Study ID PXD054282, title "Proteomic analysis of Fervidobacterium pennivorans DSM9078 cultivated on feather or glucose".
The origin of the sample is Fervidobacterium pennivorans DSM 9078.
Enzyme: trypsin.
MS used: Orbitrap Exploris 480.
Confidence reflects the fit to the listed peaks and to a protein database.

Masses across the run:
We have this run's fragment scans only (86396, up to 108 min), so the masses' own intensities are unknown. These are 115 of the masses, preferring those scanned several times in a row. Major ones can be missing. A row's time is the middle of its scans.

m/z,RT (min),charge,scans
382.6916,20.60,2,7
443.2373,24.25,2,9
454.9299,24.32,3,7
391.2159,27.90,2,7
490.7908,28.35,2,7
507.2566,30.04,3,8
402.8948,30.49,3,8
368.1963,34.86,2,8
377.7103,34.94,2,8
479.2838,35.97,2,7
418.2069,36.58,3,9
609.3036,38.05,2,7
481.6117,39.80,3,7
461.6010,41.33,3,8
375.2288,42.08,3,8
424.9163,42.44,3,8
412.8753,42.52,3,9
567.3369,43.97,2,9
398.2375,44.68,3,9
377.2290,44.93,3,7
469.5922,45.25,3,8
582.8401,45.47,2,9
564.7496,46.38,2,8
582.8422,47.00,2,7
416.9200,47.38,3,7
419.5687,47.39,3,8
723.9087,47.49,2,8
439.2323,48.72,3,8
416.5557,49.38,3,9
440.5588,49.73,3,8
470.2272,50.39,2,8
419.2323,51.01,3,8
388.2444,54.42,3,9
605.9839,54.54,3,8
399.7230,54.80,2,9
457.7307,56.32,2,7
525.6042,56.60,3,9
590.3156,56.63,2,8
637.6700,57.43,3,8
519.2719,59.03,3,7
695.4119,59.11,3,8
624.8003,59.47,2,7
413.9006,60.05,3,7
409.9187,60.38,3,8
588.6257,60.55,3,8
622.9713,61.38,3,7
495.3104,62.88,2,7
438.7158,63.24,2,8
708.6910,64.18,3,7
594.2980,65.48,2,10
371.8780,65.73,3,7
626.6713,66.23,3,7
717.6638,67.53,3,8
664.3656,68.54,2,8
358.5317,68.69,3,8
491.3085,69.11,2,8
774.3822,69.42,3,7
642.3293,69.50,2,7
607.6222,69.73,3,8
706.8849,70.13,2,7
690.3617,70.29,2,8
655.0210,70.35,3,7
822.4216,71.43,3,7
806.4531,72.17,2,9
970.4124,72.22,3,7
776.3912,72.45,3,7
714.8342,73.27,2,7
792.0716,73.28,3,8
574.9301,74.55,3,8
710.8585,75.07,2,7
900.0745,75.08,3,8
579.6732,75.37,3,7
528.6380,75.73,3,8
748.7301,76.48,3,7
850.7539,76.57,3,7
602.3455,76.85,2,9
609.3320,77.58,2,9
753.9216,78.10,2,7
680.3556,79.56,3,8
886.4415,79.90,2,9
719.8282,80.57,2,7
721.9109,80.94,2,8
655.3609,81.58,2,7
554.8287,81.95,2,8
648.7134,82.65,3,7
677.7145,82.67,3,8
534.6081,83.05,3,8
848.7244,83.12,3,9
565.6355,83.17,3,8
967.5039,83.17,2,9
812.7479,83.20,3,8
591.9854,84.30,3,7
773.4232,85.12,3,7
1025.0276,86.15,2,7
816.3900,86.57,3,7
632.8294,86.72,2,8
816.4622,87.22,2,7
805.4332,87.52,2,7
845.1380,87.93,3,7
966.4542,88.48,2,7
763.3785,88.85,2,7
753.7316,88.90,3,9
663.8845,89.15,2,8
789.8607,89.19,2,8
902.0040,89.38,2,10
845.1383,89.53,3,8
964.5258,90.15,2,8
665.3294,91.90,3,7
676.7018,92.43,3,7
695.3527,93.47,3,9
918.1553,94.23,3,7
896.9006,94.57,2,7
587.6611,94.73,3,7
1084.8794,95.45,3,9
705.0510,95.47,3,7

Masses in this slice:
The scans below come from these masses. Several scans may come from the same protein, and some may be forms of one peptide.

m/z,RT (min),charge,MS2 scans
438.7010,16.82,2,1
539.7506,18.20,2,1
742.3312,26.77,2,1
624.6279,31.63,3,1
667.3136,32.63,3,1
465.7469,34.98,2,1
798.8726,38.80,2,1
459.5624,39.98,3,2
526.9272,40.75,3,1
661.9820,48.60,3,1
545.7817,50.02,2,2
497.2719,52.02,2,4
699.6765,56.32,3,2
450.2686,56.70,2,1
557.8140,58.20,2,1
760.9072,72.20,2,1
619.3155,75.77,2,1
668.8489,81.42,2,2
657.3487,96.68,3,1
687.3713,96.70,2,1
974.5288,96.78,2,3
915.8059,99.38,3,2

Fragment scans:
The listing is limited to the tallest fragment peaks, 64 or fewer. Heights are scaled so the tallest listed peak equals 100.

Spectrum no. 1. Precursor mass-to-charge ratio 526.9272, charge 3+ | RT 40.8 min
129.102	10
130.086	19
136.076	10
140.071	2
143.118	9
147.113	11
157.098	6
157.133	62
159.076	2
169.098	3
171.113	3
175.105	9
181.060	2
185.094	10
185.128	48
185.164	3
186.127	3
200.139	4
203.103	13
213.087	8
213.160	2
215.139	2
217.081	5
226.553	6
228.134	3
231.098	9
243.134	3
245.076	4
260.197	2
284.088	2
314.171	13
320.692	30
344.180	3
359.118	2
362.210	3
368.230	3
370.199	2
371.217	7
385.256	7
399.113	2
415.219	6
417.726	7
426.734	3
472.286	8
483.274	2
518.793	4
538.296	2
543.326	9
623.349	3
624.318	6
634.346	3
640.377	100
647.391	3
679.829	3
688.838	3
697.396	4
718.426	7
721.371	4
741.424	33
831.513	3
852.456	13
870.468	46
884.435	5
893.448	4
Call: TTEGDDELAKQMIK
Match confidence: 90%
From: Transcriptional regulator with HTH domain and aminotransferase domain (Ferpe_0343, H9UAE1)
Explained peaks:
  129.10 y1-H2O
  130.09 y1-NH3
  147.11 y1
  185.09 b2-H2O
  203.10 b2
  260.20 y2
  538.30 y9²⁺
  624.32 y11²⁺
  647.39 y5
  679.83 y12-H2O²⁺
  688.84 y12²⁺
  718.43 y6
  831.51 y7

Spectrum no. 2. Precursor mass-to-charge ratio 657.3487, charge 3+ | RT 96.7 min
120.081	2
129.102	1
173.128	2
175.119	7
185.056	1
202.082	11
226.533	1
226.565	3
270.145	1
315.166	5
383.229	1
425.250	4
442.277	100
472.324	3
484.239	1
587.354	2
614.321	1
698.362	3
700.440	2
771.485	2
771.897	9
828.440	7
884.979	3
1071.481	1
Call: no confident match

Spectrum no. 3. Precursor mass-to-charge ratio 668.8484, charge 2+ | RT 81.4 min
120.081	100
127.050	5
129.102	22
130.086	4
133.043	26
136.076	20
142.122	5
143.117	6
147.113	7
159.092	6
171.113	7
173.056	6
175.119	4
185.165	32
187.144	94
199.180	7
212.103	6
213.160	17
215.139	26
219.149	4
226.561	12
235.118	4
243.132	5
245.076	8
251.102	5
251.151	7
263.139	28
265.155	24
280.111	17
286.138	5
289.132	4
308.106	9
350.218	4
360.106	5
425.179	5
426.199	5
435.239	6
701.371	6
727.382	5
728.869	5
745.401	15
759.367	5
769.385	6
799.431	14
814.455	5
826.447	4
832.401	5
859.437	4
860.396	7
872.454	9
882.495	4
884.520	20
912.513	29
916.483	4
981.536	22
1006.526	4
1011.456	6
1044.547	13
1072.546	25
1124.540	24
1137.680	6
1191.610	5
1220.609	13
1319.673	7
Call: VLLDRDSIC[Carbamidomethyl]FV
Match confidence: 99%
From: Transcriptional regulator with HTH domain and aminotransferase domain (Ferpe_0343, H9UAE1)
Explained peaks:
  120.08 imm. F
  133.04 imm. C(cam)
  185.17 a2
  213.16 b2
  265.16 y2
  799.43 b7
  884.52 a8
  912.51 b8
  1011.46 y8
  1044.55 a9
  1072.55 b9
  1124.54 y9

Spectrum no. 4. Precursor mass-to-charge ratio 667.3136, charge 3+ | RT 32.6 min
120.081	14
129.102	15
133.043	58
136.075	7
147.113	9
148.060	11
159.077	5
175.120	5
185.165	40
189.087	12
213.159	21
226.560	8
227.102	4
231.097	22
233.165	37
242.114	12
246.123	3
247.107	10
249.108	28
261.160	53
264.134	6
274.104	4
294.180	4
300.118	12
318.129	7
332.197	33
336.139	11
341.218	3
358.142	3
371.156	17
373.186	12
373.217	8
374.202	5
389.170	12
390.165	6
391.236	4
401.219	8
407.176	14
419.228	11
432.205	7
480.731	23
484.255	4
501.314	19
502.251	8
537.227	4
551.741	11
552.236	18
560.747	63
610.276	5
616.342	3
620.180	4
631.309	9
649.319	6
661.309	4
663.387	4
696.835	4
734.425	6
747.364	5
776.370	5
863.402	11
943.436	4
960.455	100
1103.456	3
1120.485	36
Call: QYNTTEGDDELAKQM[Oxidation]IK
Match confidence: 65%
Other possibilities: other 35%
From: Transcriptional regulator with HTH domain and aminotransferase domain (Ferpe_0343, H9UAE1), if the peptide is right
Explained peaks:
  129.10 y1-H2O
  136.08 imm. Y
  147.11 y1
  264.13 a2
  332.20 y5²⁺
  661.31 prec-H2O³⁺
  663.39 y5
  696.84 y12²⁺
  734.43 y6
  747.36 y13²⁺

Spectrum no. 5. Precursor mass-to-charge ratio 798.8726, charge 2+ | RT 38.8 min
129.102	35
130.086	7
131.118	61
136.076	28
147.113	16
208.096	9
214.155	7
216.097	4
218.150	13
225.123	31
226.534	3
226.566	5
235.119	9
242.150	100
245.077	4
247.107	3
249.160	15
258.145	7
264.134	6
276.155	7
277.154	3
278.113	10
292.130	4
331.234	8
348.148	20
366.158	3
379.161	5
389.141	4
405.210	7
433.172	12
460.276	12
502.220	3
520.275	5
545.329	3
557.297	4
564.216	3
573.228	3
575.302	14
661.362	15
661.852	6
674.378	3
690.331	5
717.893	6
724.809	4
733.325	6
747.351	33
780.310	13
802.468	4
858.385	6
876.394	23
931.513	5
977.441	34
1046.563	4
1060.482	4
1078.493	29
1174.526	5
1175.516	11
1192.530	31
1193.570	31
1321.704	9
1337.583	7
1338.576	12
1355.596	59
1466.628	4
Call: LQYNTTEGDDELAK
Match confidence: 99%
From: Transcriptional regulator with HTH domain and aminotransferase domain (Ferpe_0343, H9UAE1)
Explained peaks:
  129.10 y1-H2O
  130.09 y1-NH3
  136.08 imm. Y
  147.11 y1
  214.16 a2
  216.10 internal NT
  218.15 y2
  225.12 b2-NH3
  242.15 b2
  245.08 internal DE
  264.13 internal QY-CO
  278.11 internal YN
  292.13 internal QY
  331.23 y3
  379.16 internal YNT
  405.21 b3
  460.28 y4
  557.30 y5-H2O
  575.30 y5
  690.33 y6
  733.33 y13-H2O²⁺
  747.35 y7
  858.39 y8-H2O
  876.39 y8
  977.44 y9
  1060.48 y10-H2O
  1078.49 y10
  1174.53 y11-H2O
  1175.52 y11-NH3
  1192.53 y11
  1337.58 y12-H2O
  1338.58 y12-NH3
  1355.60 y12
  1466.63 y13-NH3

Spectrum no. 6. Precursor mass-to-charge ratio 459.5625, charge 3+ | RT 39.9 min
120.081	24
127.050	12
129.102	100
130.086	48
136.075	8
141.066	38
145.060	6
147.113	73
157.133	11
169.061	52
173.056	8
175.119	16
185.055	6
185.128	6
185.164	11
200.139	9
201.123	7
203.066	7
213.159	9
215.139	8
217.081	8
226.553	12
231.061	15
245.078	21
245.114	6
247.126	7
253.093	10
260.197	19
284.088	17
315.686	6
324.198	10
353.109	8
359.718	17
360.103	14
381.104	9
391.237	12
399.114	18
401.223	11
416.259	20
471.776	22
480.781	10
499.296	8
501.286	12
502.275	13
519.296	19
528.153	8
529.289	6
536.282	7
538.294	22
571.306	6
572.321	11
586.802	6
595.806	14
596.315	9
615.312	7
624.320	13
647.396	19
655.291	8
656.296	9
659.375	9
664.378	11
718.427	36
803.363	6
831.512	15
Compared with scan 1, this peptide measures about 202.09 Da lighter. The peaks in common include scan 1's y1, y2, y5, y6, y7, y9²⁺ and y11²⁺.
Call: EGDDELAKQMIK
Match confidence: 99%
From: Transcriptional regulator with HTH domain and aminotransferase domain (Ferpe_0343, H9UAE1)
Explained peaks:
  129.10 y1-H2O
  130.09 y1-NH3
  145.06 internal GD-CO
  147.11 y1
  157.13 internal LA-CO
  169.06 b2-H2O
  173.06 internal GD
  185.13 internal LA
  200.14 internal AK
  203.07 internal DD-CO
  217.08 internal DE-CO
  231.06 internal DD
  245.08 internal DE
  260.20 y2
  284.09 b3-H2O
  315.69 y5-NH3²⁺
  324.20 y5²⁺
  359.72 y6²⁺
  360.10 internal DDE
  391.24 y3
  399.11 b4-H2O
  416.26 y7²⁺
  471.78 y8-H2O²⁺
  480.78 y8²⁺
  501.29 y4-H2O
  519.30 y4
  528.15 b5-H2O
  529.29 y9-H2O²⁺
  538.29 y9²⁺
  586.80 y10-H2O²⁺
  595.81 y10²⁺
  615.31 y11-H2O²⁺
  624.32 y11²⁺
  647.40 y5
  718.43 y6
  831.51 y7

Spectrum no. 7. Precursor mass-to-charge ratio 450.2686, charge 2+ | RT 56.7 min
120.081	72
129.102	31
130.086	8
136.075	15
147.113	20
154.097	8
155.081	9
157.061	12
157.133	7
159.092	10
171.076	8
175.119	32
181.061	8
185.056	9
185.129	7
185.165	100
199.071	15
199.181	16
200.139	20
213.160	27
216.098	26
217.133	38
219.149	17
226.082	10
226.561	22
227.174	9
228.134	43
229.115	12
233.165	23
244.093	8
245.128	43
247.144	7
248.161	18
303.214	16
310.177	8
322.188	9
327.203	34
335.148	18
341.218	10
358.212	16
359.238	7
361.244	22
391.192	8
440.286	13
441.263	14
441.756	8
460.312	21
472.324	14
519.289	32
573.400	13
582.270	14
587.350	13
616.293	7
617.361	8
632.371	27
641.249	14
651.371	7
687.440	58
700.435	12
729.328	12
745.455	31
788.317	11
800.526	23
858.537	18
Call: QALDLLAR
Match confidence: 85%
Other possibilities: other 15%
From: Transcriptional regulator with HTH domain and aminotransferase domain (Ferpe_0343, H9UAE1)
Explained peaks:
  175.12 y1
  359.24 y3
  441.26 prec-H2O²⁺
  441.76 prec-NH3²⁺
  472.32 y4
  587.35 y5
  700.44 y6

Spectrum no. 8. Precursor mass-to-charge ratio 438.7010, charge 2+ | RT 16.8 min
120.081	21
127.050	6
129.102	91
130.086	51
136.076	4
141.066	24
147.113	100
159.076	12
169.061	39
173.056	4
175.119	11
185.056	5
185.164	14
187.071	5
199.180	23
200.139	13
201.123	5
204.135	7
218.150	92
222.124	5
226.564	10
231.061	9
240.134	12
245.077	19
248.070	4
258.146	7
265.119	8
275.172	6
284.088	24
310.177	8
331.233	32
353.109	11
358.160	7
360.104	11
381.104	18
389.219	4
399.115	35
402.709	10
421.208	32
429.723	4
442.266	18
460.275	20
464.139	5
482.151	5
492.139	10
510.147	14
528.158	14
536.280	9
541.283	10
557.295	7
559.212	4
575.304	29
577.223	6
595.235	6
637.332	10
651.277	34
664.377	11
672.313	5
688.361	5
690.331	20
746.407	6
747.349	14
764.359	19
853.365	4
Against scan 6, this peptide measures about 500.28 Da lighter. Shared peaks include that scan's y1. Moved by the same mass: scan 6's y6 to 218.15 (y2 here), y7 to 331.23 (y3 here).
Call: EGDDELAK
Match confidence: 99%
From: Transcriptional regulator with HTH domain and aminotransferase domain (Ferpe_0343, H9UAE1)
Explained peaks:
  129.10 y1-H2O
  130.09 y1-NH3
  147.11 y1
  159.08 a2
  169.06 b2-H2O
  173.06 internal GD
  187.07 b2
  200.14 y2-H2O
  201.12 y2-NH3
  218.15 y2
  231.06 internal DD
  245.08 internal DE
  284.09 b3-H2O
  331.23 y3
  358.16 internal DEL
  360.10 internal DDE
  399.12 b4-H2O
  442.27 y4-H2O
  460.28 y4
  528.16 b5-H2O
  557.30 y5-H2O
  575.30 y5
  672.31 y6-H2O
  690.33 y6
  747.35 y7

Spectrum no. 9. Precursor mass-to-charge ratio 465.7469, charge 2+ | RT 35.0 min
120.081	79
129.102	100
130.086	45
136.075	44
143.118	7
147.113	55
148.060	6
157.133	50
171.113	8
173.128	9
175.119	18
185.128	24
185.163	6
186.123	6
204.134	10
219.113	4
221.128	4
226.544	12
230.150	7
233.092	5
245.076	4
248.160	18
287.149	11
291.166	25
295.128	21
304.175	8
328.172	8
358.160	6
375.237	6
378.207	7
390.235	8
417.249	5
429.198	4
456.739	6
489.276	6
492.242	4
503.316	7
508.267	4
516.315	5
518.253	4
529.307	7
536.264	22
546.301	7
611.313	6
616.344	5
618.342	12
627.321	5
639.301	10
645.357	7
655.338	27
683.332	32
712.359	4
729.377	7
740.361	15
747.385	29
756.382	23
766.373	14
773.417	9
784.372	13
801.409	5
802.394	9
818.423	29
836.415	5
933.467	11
Call: FRMTFTK
Match confidence: 90%
From: Transcriptional regulator with HTH domain and aminotransferase domain (Ferpe_0343, H9UAE1)
Explained peaks:
  120.08 imm. F
  129.10 y1-H2O
  130.09 y1-NH3
  147.11 y1
  230.15 y2-H2O
  248.16 y2
  287.15 b2-NH3
  304.18 b2
  456.74 prec-H2O²⁺
  508.27 a4
  518.25 b4-H2O
  536.26 b4
  627.32 y5
  655.34 a5
  683.33 b5
  756.38 a6
  766.37 b6-H2O
  784.37 b6

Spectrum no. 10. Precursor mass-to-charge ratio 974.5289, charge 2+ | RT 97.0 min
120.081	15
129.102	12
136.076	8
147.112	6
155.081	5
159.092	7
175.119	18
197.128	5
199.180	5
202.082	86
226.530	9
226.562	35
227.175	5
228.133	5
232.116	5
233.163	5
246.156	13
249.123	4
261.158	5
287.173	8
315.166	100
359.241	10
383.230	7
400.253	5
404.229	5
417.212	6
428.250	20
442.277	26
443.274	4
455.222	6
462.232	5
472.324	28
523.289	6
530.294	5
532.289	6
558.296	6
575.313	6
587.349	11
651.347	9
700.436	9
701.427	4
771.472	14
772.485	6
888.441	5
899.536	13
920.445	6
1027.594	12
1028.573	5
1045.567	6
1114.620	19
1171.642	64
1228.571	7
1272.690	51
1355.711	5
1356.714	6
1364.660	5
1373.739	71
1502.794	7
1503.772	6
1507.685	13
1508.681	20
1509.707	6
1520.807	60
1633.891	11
Against scan 7, this peptide measures about 1048.52 Da heavier. Shared peaks include that scan's y1, y3, y4, y5 and y6.
Call: SNLLFTTGSQQALDLLAR
Match confidence: 99%
From: Transcriptional regulator with HTH domain and aminotransferase domain (Ferpe_0343, H9UAE1)
Explained peaks:
  120.08 imm. F
  175.12 y1
  199.18 internal LL-CO
  202.08 b2
  227.18 internal LL
  228.13 internal NL
  233.16 internal LF-CO
  246.16 y2
  249.12 internal FT
  261.16 internal LF
  287.17 a3
  315.17 b3
  359.24 y3
  400.25 a4
  428.25 b4
  472.32 y4
  558.30 b5-NH3
  575.31 b5
  587.35 y5
  700.44 y6
  771.47 y7
  899.54 y8
  1027.59 y9
  1114.62 y10
  1171.64 y11
  1272.69 y12
  1356.71 y13-NH3
  1373.74 y13
  1502.79 y14-H2O
  1503.77 y14-NH3
  1520.81 y14
  1633.89 y15

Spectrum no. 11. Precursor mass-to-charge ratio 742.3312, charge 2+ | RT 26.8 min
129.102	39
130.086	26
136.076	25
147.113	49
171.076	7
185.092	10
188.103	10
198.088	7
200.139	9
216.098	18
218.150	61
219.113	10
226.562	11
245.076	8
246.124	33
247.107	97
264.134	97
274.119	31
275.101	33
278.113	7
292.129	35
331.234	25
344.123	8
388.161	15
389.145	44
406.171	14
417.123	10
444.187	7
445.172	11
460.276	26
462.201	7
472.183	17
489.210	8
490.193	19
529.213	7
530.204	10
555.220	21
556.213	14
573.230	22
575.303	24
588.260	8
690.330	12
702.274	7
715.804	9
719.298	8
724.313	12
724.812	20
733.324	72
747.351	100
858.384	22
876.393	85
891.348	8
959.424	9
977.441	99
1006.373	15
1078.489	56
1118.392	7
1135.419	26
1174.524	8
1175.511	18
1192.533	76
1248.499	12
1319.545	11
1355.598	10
Against scan 5, this peptide measures about 113.08 Da lighter. The peaks in common include that scan's y5, y6, y7, y8, y9, y10, y11 and y12. Moved by the same mass: scan 5's b3 to 292.13 (b2 here).
Call: QYNTTEGDDELAK
Match confidence: 99%
From: Transcriptional regulator with HTH domain and aminotransferase domain (Ferpe_0343, H9UAE1)
Explained peaks:
  129.10 y1-H2O
  130.09 y1-NH3
  136.08 imm. Y
  147.11 y1
  188.10 internal NT-CO
  198.09 internal NT-H2O
  200.14 y2-H2O
  216.10 internal NT
  218.15 y2
  245.08 internal DE
  264.13 a2
  274.12 b2-H2O
  275.10 b2-NH3
  278.11 internal YN
  292.13 b2
  331.23 y3
  388.16 b3-H2O
  389.15 b3-NH3
  406.17 b3
  417.12 internal EGDD
  460.28 y4
  489.21 b4-H2O
  490.19 b4-NH3
  575.30 y5
  588.26 y11-NH3²⁺
  690.33 y6
  719.30 b6-H2O
  733.32 prec-H2O²⁺
  747.35 y7
  858.38 y8-H2O
  876.39 y8
  891.35 b8-H2O
  959.42 y9-H2O
  977.44 y9
  1006.37 b9-H2O
  1078.49 y10
  1135.42 b10-H2O
  1174.52 y11-H2O
  1175.51 y11-NH3
  1192.53 y11
  1248.50 b11-H2O
  1319.55 b12-H2O
  1355.60 y12

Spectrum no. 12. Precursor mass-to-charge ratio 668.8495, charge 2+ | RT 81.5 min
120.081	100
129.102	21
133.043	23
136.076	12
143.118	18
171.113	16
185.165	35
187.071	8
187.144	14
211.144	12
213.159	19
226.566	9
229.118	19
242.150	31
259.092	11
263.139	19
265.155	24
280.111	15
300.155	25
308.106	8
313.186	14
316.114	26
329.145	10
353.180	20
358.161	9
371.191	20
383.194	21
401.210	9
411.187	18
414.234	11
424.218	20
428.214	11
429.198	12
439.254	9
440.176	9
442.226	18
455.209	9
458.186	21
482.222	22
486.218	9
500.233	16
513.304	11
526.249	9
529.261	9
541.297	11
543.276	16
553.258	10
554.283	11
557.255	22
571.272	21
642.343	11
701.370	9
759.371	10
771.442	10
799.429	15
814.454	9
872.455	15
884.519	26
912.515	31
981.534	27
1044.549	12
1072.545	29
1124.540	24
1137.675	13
The same precursor as scan 3 and at about the same time. Shared peaks include scan 3's b2, b7, b8, b9, y2 and y9.
Call: VLLDRDSIC[Carbamidomethyl]FV
Match confidence: 55%
Other possibilities: other 45%
From: Transcriptional regulator with HTH domain and aminotransferase domain (Ferpe_0343, H9UAE1), if the peptide is right
Explained peaks:
  120.08 imm. F
  133.04 imm. C(cam)
  185.17 a2
  213.16 b2
  265.16 y2
  799.43 b7
  884.52 a8
  912.52 b8
  1044.55 a9
  1072.55 b9
  1124.54 y9

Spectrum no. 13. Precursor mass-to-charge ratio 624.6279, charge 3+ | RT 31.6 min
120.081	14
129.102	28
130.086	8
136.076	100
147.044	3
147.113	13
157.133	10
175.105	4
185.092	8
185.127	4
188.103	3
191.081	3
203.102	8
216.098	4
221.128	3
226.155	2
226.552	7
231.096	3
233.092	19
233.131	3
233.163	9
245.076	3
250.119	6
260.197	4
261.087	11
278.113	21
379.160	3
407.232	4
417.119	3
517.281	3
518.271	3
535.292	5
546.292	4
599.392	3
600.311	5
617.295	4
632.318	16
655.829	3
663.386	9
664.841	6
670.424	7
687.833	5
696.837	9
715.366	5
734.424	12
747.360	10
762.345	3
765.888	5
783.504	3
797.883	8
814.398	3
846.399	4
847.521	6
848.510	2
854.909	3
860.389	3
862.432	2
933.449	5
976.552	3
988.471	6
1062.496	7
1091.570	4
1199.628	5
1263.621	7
Call: YNTTEGDDELAKQM[Oxidation]IK
Match confidence: 99%
From: Transcriptional regulator with HTH domain and aminotransferase domain (Ferpe_0343, H9UAE1)
Explained peaks:
  129.10 y1-H2O
  130.09 y1-NH3
  136.08 imm. Y
  147.11 y1
  157.13 internal LA-CO
  185.09 internal TT-H2O
  185.13 internal LA
  188.10 internal NT-CO
  203.10 internal TT
  216.10 internal NT
  231.10 internal TE
  245.08 internal DE
  250.12 a2
  260.20 y2
  261.09 b2-NH3
  278.11 b2
  379.16 b3
  407.23 y3
  517.28 y4-H2O
  535.29 y4
  546.29 y9²⁺
  599.39 y5-CH4SO
  632.32 y11²⁺
  663.39 y5
  664.84 y12-CH4SO²⁺
  670.42 y6-CH4SO
  687.83 y12-H2O²⁺
  696.84 y12²⁺
  715.37 y13-CH4SO²⁺
  734.42 y6
  747.36 y13²⁺
  765.89 y14-CH4SO²⁺
  783.50 y7-CH4SO
  797.88 y14²⁺
  846.40 y15-NH3²⁺
  854.91 y15²⁺
  976.55 y8
  1091.57 y9
  1199.63 y11-CH4SO
  1263.62 y11

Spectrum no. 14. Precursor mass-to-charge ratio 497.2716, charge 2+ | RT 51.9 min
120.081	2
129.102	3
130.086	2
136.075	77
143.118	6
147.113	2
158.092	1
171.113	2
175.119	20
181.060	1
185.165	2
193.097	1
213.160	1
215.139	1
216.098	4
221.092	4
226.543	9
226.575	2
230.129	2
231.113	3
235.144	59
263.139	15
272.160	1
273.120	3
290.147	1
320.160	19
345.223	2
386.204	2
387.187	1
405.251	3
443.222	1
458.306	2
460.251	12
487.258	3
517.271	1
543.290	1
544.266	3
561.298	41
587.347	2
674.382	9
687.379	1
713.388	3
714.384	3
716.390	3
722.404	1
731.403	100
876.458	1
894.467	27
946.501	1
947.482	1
Call: VYGITGLDR
Match confidence: 99%
From: Transcriptional regulator with HTH domain and aminotransferase domain (Ferpe_0343, H9UAE1)
Explained peaks:
  136.08 imm. Y
  143.12 internal GI-CO
  158.09 y1-NH3
  171.11 internal GI
  175.12 y1
  193.10 internal YG-CO
  215.14 internal IT
  221.09 internal YG
  235.14 a2
  263.14 b2
  272.16 internal GIT
  273.12 y2-NH3
  290.15 y2
  320.16 b3
  386.20 y3-NH3
  387.19 internal TGLD
  443.22 y4-NH3
  460.25 y4
  543.29 y5-H2O
  544.27 y5-NH3
  561.30 y5
  674.38 y6
  713.39 y7-H2O
  714.38 y7-NH3
  731.40 y7
  876.46 y8-H2O
  894.47 y8

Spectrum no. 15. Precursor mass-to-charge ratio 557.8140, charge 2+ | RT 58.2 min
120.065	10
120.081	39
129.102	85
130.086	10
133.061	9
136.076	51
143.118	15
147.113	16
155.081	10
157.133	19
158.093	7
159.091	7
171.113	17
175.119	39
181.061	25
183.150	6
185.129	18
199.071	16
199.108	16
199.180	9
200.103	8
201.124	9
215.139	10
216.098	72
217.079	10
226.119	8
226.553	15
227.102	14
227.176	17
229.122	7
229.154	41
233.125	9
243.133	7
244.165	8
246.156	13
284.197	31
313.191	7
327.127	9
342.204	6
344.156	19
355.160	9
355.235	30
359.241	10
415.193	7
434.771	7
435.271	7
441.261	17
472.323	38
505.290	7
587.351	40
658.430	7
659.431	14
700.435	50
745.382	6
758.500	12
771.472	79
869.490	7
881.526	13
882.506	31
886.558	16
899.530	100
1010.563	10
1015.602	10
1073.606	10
Relative to scan 7, the neutral mass is about 215.09 Da heavier. The peaks in common include scan 7's y1, y3, y4, y5 and y6.
Call: SQQALDLLAR
Match confidence: 99%
From: Transcriptional regulator with HTH domain and aminotransferase domain (Ferpe_0343, H9UAE1)
Explained peaks:
  157.13 internal AL-CO
  158.09 y1-NH3
  175.12 y1
  185.13 internal AL
  199.07 b2-NH3
  199.18 internal LL-CO
  200.10 internal QA
  216.10 b2
  227.18 internal LL
  246.16 y2
  327.13 b3-NH3
  342.20 y6-NH3²⁺
  344.16 b3
  359.24 y3
  415.19 b4
  441.26 y8-H2O²⁺
  472.32 y4
  505.29 y9-H2O²⁺
  587.35 y5
  700.44 y6
  771.47 y7
  881.53 y8-H2O
  882.51 y8-NH3
  899.53 y8
  1010.56 y9-NH3

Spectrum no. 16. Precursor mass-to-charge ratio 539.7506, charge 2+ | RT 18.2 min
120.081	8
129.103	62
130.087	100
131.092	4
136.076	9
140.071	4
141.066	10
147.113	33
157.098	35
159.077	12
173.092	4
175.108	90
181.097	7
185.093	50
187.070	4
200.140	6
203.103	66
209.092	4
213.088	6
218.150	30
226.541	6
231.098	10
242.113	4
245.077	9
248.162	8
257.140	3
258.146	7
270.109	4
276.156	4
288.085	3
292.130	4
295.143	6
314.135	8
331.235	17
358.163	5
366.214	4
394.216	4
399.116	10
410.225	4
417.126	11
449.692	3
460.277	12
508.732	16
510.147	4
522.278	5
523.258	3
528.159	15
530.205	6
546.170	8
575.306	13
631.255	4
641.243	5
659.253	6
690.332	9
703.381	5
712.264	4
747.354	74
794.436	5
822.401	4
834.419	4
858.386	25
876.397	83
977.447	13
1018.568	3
Against scan 8, this peptide measures about 202.10 Da heavier. Recurring here: scan 8's y1, y2, y3, y4, y5, y6 and y7.
Call: TTEGDDELAK
Match confidence: 99%
From: Transcriptional regulator with HTH domain and aminotransferase domain (Ferpe_0343, H9UAE1)
Explained peaks:
  129.10 y1-H2O
  130.09 y1-NH3
  131.09 y1-NH3+i
  147.11 y1
  159.08 internal EG-CO
  175.11 a2
  185.09 b2-H2O
  187.07 internal EG
  200.14 y2-H2O
  203.10 b2
  213.09 internal TE-H2O
  218.15 y2
  231.10 internal TE
  245.08 internal DE
  288.09 internal GDD
  314.14 b3-H2O
  331.24 y3
  358.16 internal DEL
  417.13 internal EGDD
  460.28 y4
  575.31 y5
  690.33 y6
  747.35 y7
  858.39 y8-H2O
  876.40 y8
  977.45 y9

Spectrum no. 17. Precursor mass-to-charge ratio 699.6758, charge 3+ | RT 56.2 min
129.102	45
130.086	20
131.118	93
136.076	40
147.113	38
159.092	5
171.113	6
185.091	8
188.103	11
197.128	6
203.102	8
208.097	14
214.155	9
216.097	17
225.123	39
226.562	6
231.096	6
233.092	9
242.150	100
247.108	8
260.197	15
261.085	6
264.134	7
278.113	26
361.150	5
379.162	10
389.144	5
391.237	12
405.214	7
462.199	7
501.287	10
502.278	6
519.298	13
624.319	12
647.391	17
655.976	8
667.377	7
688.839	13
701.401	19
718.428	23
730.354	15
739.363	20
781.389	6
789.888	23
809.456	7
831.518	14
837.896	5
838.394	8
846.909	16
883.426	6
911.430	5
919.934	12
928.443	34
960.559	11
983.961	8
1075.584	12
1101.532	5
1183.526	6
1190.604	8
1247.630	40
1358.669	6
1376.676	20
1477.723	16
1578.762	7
Compared with scan 5, this peptide measures about 500.27 Da heavier. Shared peaks include that scan's b2, b3 and y1. Moved by the same mass: scan 5's y2 to 718.43 (y6 here), y3 to 831.52 (y7 here), y4 to 960.56 (y8 here), y5 to 1075.58 (y9 here), y6 to 1190.60 (y10 here).
Call: LQYNTTEGDDELAKQMIK
Match confidence: 99%
From: Transcriptional regulator with HTH domain and aminotransferase domain (Ferpe_0343, H9UAE1)
Explained peaks:
  129.10 y1-H2O
  130.09 y1-NH3
  136.08 imm. Y
  147.11 y1
  185.09 internal TT-H2O
  188.10 internal NT-CO
  203.10 internal TT
  214.16 a2
  216.10 internal NT
  225.12 b2-NH3
  231.10 internal TE
  242.15 b2
  260.20 y2
  278.11 internal YN
  361.15 internal YNT-H2O
  379.16 internal YNT
  391.24 y3
  405.21 b3
  501.29 y4-H2O
  519.30 y4
  624.32 y11²⁺
  647.39 y5
  688.84 y12²⁺
  701.40 y6-NH3
  718.43 y6
  730.35 y13-H2O²⁺
  739.36 y13²⁺
  789.89 y14²⁺
  831.52 y7
  837.90 y15-H2O²⁺
  838.39 y15-NH3²⁺
  846.91 y15²⁺
  919.93 y16-NH3²⁺
  928.44 y16²⁺
  960.56 y8
  983.96 y17-NH3²⁺
  1075.58 y9
  1190.60 y10
  1247.63 y11
  1358.67 y12-H2O
  1376.68 y12
  1477.72 y13
  1578.76 y14

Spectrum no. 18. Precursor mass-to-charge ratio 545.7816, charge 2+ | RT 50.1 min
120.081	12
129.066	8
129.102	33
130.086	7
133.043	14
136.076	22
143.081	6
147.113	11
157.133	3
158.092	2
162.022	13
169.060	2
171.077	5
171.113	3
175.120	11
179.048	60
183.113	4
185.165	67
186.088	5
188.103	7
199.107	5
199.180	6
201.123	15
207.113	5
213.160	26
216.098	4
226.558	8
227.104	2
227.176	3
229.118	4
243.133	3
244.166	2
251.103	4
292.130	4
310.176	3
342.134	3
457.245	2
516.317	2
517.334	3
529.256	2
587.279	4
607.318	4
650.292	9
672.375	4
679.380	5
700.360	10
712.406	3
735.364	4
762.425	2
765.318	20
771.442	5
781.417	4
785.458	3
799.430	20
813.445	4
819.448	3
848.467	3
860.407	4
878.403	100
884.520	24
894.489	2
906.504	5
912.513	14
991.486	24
Relative to scan 3, this peptide measures about 246.13 Da lighter. The peaks in common include scan 3's b2, b7 and b8. Moved by the same mass: scan 3's y8 to 765.32 (y6 here), y9 to 878.40 (y7 here).
Call: VLLDRDSIC[Carbamidomethyl]
Match confidence: 99%
From: Transcriptional regulator with HTH domain and aminotransferase domain (Ferpe_0343, H9UAE1)
Explained peaks:
  133.04 imm. C(cam)
  179.05 y1
  183.11 internal SI-H2O
  185.17 a2
  199.18 internal LL-CO
  201.12 internal SI
  213.16 b2
  227.18 internal LL
  229.12 internal LD
  292.13 y2
  650.29 y5
  765.32 y6
  781.42 b7-H2O
  799.43 b7
  878.40 y7
  884.52 a8
  912.51 b8
  991.49 y8

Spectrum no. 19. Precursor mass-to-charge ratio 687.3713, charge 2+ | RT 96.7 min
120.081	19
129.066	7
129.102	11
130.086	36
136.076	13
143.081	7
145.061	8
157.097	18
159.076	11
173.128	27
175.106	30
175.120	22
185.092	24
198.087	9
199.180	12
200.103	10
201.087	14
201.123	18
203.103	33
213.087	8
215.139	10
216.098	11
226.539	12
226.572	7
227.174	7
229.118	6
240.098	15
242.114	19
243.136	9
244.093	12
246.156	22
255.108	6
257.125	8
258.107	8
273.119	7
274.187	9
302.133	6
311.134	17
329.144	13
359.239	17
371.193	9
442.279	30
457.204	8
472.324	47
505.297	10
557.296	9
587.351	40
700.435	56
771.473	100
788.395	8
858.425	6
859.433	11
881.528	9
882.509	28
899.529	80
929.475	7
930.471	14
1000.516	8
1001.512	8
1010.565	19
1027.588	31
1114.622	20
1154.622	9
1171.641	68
Relative to scan 15, the neutral mass is about 259.11 Da heavier. Shared peaks include that scan's y1, y2, y3, y4, y5, y6, y7 and y8.
Call: TTGSQQALDLLAR
Match confidence: 99%
From: Transcriptional regulator with HTH domain and aminotransferase domain (Ferpe_0343, H9UAE1)
Explained peaks:
  145.06 internal GS
  159.08 internal TG
  175.11 a2
  175.12 y1
  185.09 b2-H2O
  198.09 internal SQ-H2O
  199.18 internal LL-CO
  200.10 internal QA
  201.12 internal LD-CO
  203.10 b2
  216.10 internal SQ
  227.17 internal LL
  229.12 internal LD
  242.11 b3-H2O
  246.16 y2
  255.11 internal GSQ-H2O
  257.13 internal QQ
  273.12 internal GSQ
  329.14 b4-H2O
  359.24 y3
  457.20 b5-H2O
  472.32 y4
  505.30 y9-H2O²⁺
  587.35 y5
  700.44 y6
  771.47 y7
  881.53 y8-H2O
  882.51 y8-NH3
  899.53 y8
  1010.57 y9-NH3
  1027.59 y9
  1114.62 y10
  1154.62 y11-NH3
  1171.64 y11

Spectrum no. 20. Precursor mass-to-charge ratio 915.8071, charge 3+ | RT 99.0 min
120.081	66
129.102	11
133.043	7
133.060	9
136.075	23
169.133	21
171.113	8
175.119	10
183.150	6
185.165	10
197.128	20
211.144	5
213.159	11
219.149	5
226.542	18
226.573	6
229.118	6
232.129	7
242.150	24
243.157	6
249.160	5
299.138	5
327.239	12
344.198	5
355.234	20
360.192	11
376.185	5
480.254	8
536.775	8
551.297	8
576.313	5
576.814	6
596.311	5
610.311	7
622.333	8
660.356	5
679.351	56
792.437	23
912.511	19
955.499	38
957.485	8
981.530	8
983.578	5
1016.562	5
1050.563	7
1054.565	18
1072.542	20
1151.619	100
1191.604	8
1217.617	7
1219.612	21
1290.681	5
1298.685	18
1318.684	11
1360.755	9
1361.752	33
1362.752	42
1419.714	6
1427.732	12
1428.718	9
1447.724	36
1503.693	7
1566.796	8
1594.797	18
Compared with scan 3, this peptide measures about 1408.72 Da heavier. The peaks in common include scan 3's b2, b8 and b9.
Call: VLLDRDSIC[Carbamidomethyl]FVEFPVYLGAASAFR
Match confidence: 99%
From: Transcriptional regulator with HTH domain and aminotransferase domain (Ferpe_0343, H9UAE1)
Explained peaks:
  120.08 imm. F
  133.04 imm. C(cam)
  136.08 imm. Y
  169.13 internal PV-CO
  171.11 internal LG
  175.12 y1
  185.17 a2
  197.13 internal PV
  213.16 b2
  229.12 internal LD
  242.15 internal LGA
  344.20 internal FPV
  360.19 internal PVY
  376.19 internal FVE
  480.25 y4
  536.78 b9²⁺
  551.30 y5
  576.31 y11²⁺
  576.81 y11²⁺+i
  610.31 b10²⁺
  622.33 y6
  679.35 y7
  792.44 y8
  912.51 b8
  955.50 y9
  1054.57 y10
  1072.54 b9
  1151.62 y11
  1219.61 b10
  1290.68 a11
  1298.69 y12
  1318.68 b11
  1427.73 y13
  1447.72 b12
  1566.80 a13
  1594.80 b13

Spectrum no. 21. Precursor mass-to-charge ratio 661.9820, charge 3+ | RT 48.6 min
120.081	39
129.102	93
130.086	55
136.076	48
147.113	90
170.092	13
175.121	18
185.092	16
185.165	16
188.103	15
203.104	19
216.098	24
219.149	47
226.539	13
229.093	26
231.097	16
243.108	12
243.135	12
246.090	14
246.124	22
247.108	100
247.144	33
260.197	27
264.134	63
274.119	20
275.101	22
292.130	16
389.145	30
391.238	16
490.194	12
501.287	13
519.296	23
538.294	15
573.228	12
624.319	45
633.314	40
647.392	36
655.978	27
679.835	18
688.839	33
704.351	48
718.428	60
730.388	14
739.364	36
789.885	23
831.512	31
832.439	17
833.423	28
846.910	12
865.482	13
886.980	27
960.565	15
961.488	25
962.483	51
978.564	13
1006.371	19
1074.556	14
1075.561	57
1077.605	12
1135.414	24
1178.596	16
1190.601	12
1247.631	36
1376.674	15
Relative to scan 17, this peptide measures about 113.08 Da lighter. Recurring here: scan 17's y10, y11, y11²⁺, y12, y12²⁺, y13²⁺, y14²⁺ and y15²⁺. Moved by the same mass: that scan's b3 to 292.13 (b2 here).
Call: QYNTTEGDDELAKQMIK
Match confidence: 99%
From: Transcriptional regulator with HTH domain and aminotransferase domain (Ferpe_0343, H9UAE1)
Explained peaks:
  129.10 y1-H2O
  130.09 y1-NH3
  136.08 imm. Y
  147.11 y1
  185.09 internal TT-H2O
  188.10 internal NT-CO
  203.10 internal TT
  216.10 internal NT
  231.10 internal TE
  243.14 internal EL
  260.20 y2
  264.13 a2
  274.12 b2-H2O
  275.10 b2-NH3
  292.13 b2
  389.15 b3-NH3
  391.24 y3
  490.19 b4-NH3
  501.29 y4-H2O
  519.30 y4
  538.29 y9²⁺
  624.32 y11²⁺
  647.39 y5
  655.98 prec-H2O³⁺
  679.84 y12-H2O²⁺
  688.84 y12²⁺
  718.43 y6
  739.36 y13²⁺
  789.89 y14²⁺
  831.51 y7
  846.91 y15²⁺
  1006.37 b9-H2O
  1135.41 b10-H2O
  1190.60 y10
  1247.63 y11
  1376.67 y12

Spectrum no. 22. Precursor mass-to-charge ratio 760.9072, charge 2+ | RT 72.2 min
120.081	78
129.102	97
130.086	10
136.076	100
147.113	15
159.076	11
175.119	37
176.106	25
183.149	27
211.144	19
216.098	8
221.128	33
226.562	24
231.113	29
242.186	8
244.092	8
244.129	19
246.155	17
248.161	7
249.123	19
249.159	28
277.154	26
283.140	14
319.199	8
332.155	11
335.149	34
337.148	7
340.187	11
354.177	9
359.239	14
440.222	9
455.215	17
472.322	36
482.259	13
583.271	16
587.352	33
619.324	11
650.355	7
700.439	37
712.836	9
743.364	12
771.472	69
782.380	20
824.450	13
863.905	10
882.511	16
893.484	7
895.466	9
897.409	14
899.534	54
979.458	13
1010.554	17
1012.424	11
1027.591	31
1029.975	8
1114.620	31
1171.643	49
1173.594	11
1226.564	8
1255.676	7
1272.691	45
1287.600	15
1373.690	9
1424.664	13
Against scan 19, this peptide measures about 147.07 Da heavier. The peaks in common include scan 19's y4, y5, y6, y7, y8, y9, y10 and y11.
Call: FTTGSQQALDLLAR
Match confidence: 99%
From: Transcriptional regulator with HTH domain and aminotransferase domain (Ferpe_0343, H9UAE1)
Explained peaks:
  120.08 imm. F
  159.08 internal TG
  175.12 y1
  216.10 internal SQ
  221.13 a2
  231.11 b2-H2O
  246.16 y2
  249.12 b2
  332.16 b3-H2O
  359.24 y3
  472.32 y4
  587.35 y5
  700.44 y6
  771.47 y7
  882.51 y8-NH3
  899.53 y8
  1010.55 y9-NH3
  1027.59 y9
  1114.62 y10
  1171.64 y11
  1255.68 y12-NH3
  1272.69 y12

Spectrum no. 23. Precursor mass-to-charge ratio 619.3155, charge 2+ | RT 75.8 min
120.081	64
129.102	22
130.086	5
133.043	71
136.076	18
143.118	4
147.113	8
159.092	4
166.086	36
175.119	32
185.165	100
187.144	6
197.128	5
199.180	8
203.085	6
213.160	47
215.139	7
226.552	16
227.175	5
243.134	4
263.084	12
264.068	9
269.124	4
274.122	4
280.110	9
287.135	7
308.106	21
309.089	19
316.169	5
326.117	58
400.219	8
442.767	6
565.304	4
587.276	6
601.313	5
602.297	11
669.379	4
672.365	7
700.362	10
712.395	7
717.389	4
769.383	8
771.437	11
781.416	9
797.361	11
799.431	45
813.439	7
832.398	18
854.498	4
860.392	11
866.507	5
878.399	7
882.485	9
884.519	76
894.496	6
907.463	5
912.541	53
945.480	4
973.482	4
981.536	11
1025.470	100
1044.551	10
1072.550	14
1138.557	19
Compared with scan 3, this peptide measures about 99.07 Da lighter. The peaks in common include that scan's b2, b7 and b9. Moved by the same mass: scan 3's y2 to 166.09 (y1 here), y9 to 1025.47 (y8 here).
Call: VLLDRDSIC[Carbamidomethyl]F
Match confidence: 99%
From: Transcriptional regulator with HTH domain and aminotransferase domain (Ferpe_0343, H9UAE1)
Explained peaks:
  120.08 imm. F
  133.04 imm. C(cam)
  166.09 y1
  185.17 a2
  199.18 internal LL-CO
  213.16 b2
  227.18 internal LL
  274.12 internal IC[Carbamidomethyl]
  308.11 y2-H2O
  326.12 y2
  400.22 b7²⁺
  712.40 b6
  771.44 a7
  781.42 b7-H2O
  797.36 y6
  799.43 b7
  894.50 b8-H2O
  1025.47 y8
  1044.55 a9
  1072.55 b9
  1138.56 y9

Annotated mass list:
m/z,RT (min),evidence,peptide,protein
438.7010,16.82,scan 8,EGDDELAK,Transcriptional regulator with HTH domain and aminotransferase domain (H9UAE1)
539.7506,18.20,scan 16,TTEGDDELAK,Transcriptional regulator with HTH domain and aminotransferase domain (H9UAE1)
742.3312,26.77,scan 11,QYNTTEGDDELAK,Transcriptional regulator with HTH domain and aminotransferase domain (H9UAE1)
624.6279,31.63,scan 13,YNTTEGDDELAKQM[Oxidation]IK,Transcriptional regulator with HTH domain and aminotransferase domain (H9UAE1)
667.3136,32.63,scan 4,QYNTTEGDDELAKQM[Oxidation]IK (uncertain),"Transcriptional regulator with HTH domain and aminotransferase domain (H9UAE1), if the peptide is right"
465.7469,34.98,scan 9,FRMTFTK,Transcriptional regulator with HTH domain and aminotransferase domain (H9UAE1)
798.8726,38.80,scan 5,LQYNTTEGDDELAK,Transcriptional regulator with HTH domain and aminotransferase domain (H9UAE1)
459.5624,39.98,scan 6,EGDDELAKQMIK,Transcriptional regulator with HTH domain and aminotransferase domain (H9UAE1)
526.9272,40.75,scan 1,TTEGDDELAKQMIK,Transcriptional regulator with HTH domain and aminotransferase domain (H9UAE1)
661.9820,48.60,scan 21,QYNTTEGDDELAKQMIK,Transcriptional regulator with HTH domain and aminotransferase domain (H9UAE1)
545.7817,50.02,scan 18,VLLDRDSIC[Carbamidomethyl],Transcriptional regulator with HTH domain and aminotransferase domain (H9UAE1)
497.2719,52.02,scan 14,VYGITGLDR,Transcriptional regulator with HTH domain and aminotransferase domain (H9UAE1)
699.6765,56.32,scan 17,LQYNTTEGDDELAKQMIK,Transcriptional regulator with HTH domain and aminotransferase domain (H9UAE1)
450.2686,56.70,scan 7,QALDLLAR,Transcriptional regulator with HTH domain and aminotransferase domain (H9UAE1)
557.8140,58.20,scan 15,SQQALDLLAR,Transcriptional regulator with HTH domain and aminotransferase domain (H9UAE1)
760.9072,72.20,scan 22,FTTGSQQALDLLAR,Transcriptional regulator with HTH domain and aminotransferase domain (H9UAE1)
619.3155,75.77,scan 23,VLLDRDSIC[Carbamidomethyl]F,Transcriptional regulator with HTH domain and aminotransferase domain (H9UAE1)
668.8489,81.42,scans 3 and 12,VLLDRDSIC[Carbamidomethyl]FV,Transcriptional regulator with HTH domain and aminotransferase domain (H9UAE1)
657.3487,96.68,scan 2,unassigned,-
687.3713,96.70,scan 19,TTGSQQALDLLAR,Transcriptional regulator with HTH domain and aminotransferase domain (H9UAE1)
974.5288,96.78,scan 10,SNLLFTTGSQQALDLLAR,Transcriptional regulator with HTH domain and aminotransferase domain (H9UAE1)
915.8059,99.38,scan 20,VLLDRDSIC[Carbamidomethyl]FVEFPVYLGAASAFR,Transcriptional regulator with HTH domain and aminotransferase domain (H9UAE1)

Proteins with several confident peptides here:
- Scans 1, 3, 5, 6, 7, 8, 9, 10, 11, 13, 14, 15, 16, 17, 18, 19, 20, 21, 22 and 23: 20 peptides of Transcriptional regulator with HTH domain and aminotransferase domain (Ferpe_0343, H9UAE1). These scans cover residues 65-82 and 87-142 of its 411 residues. Scans 4 and 12 may belong here too.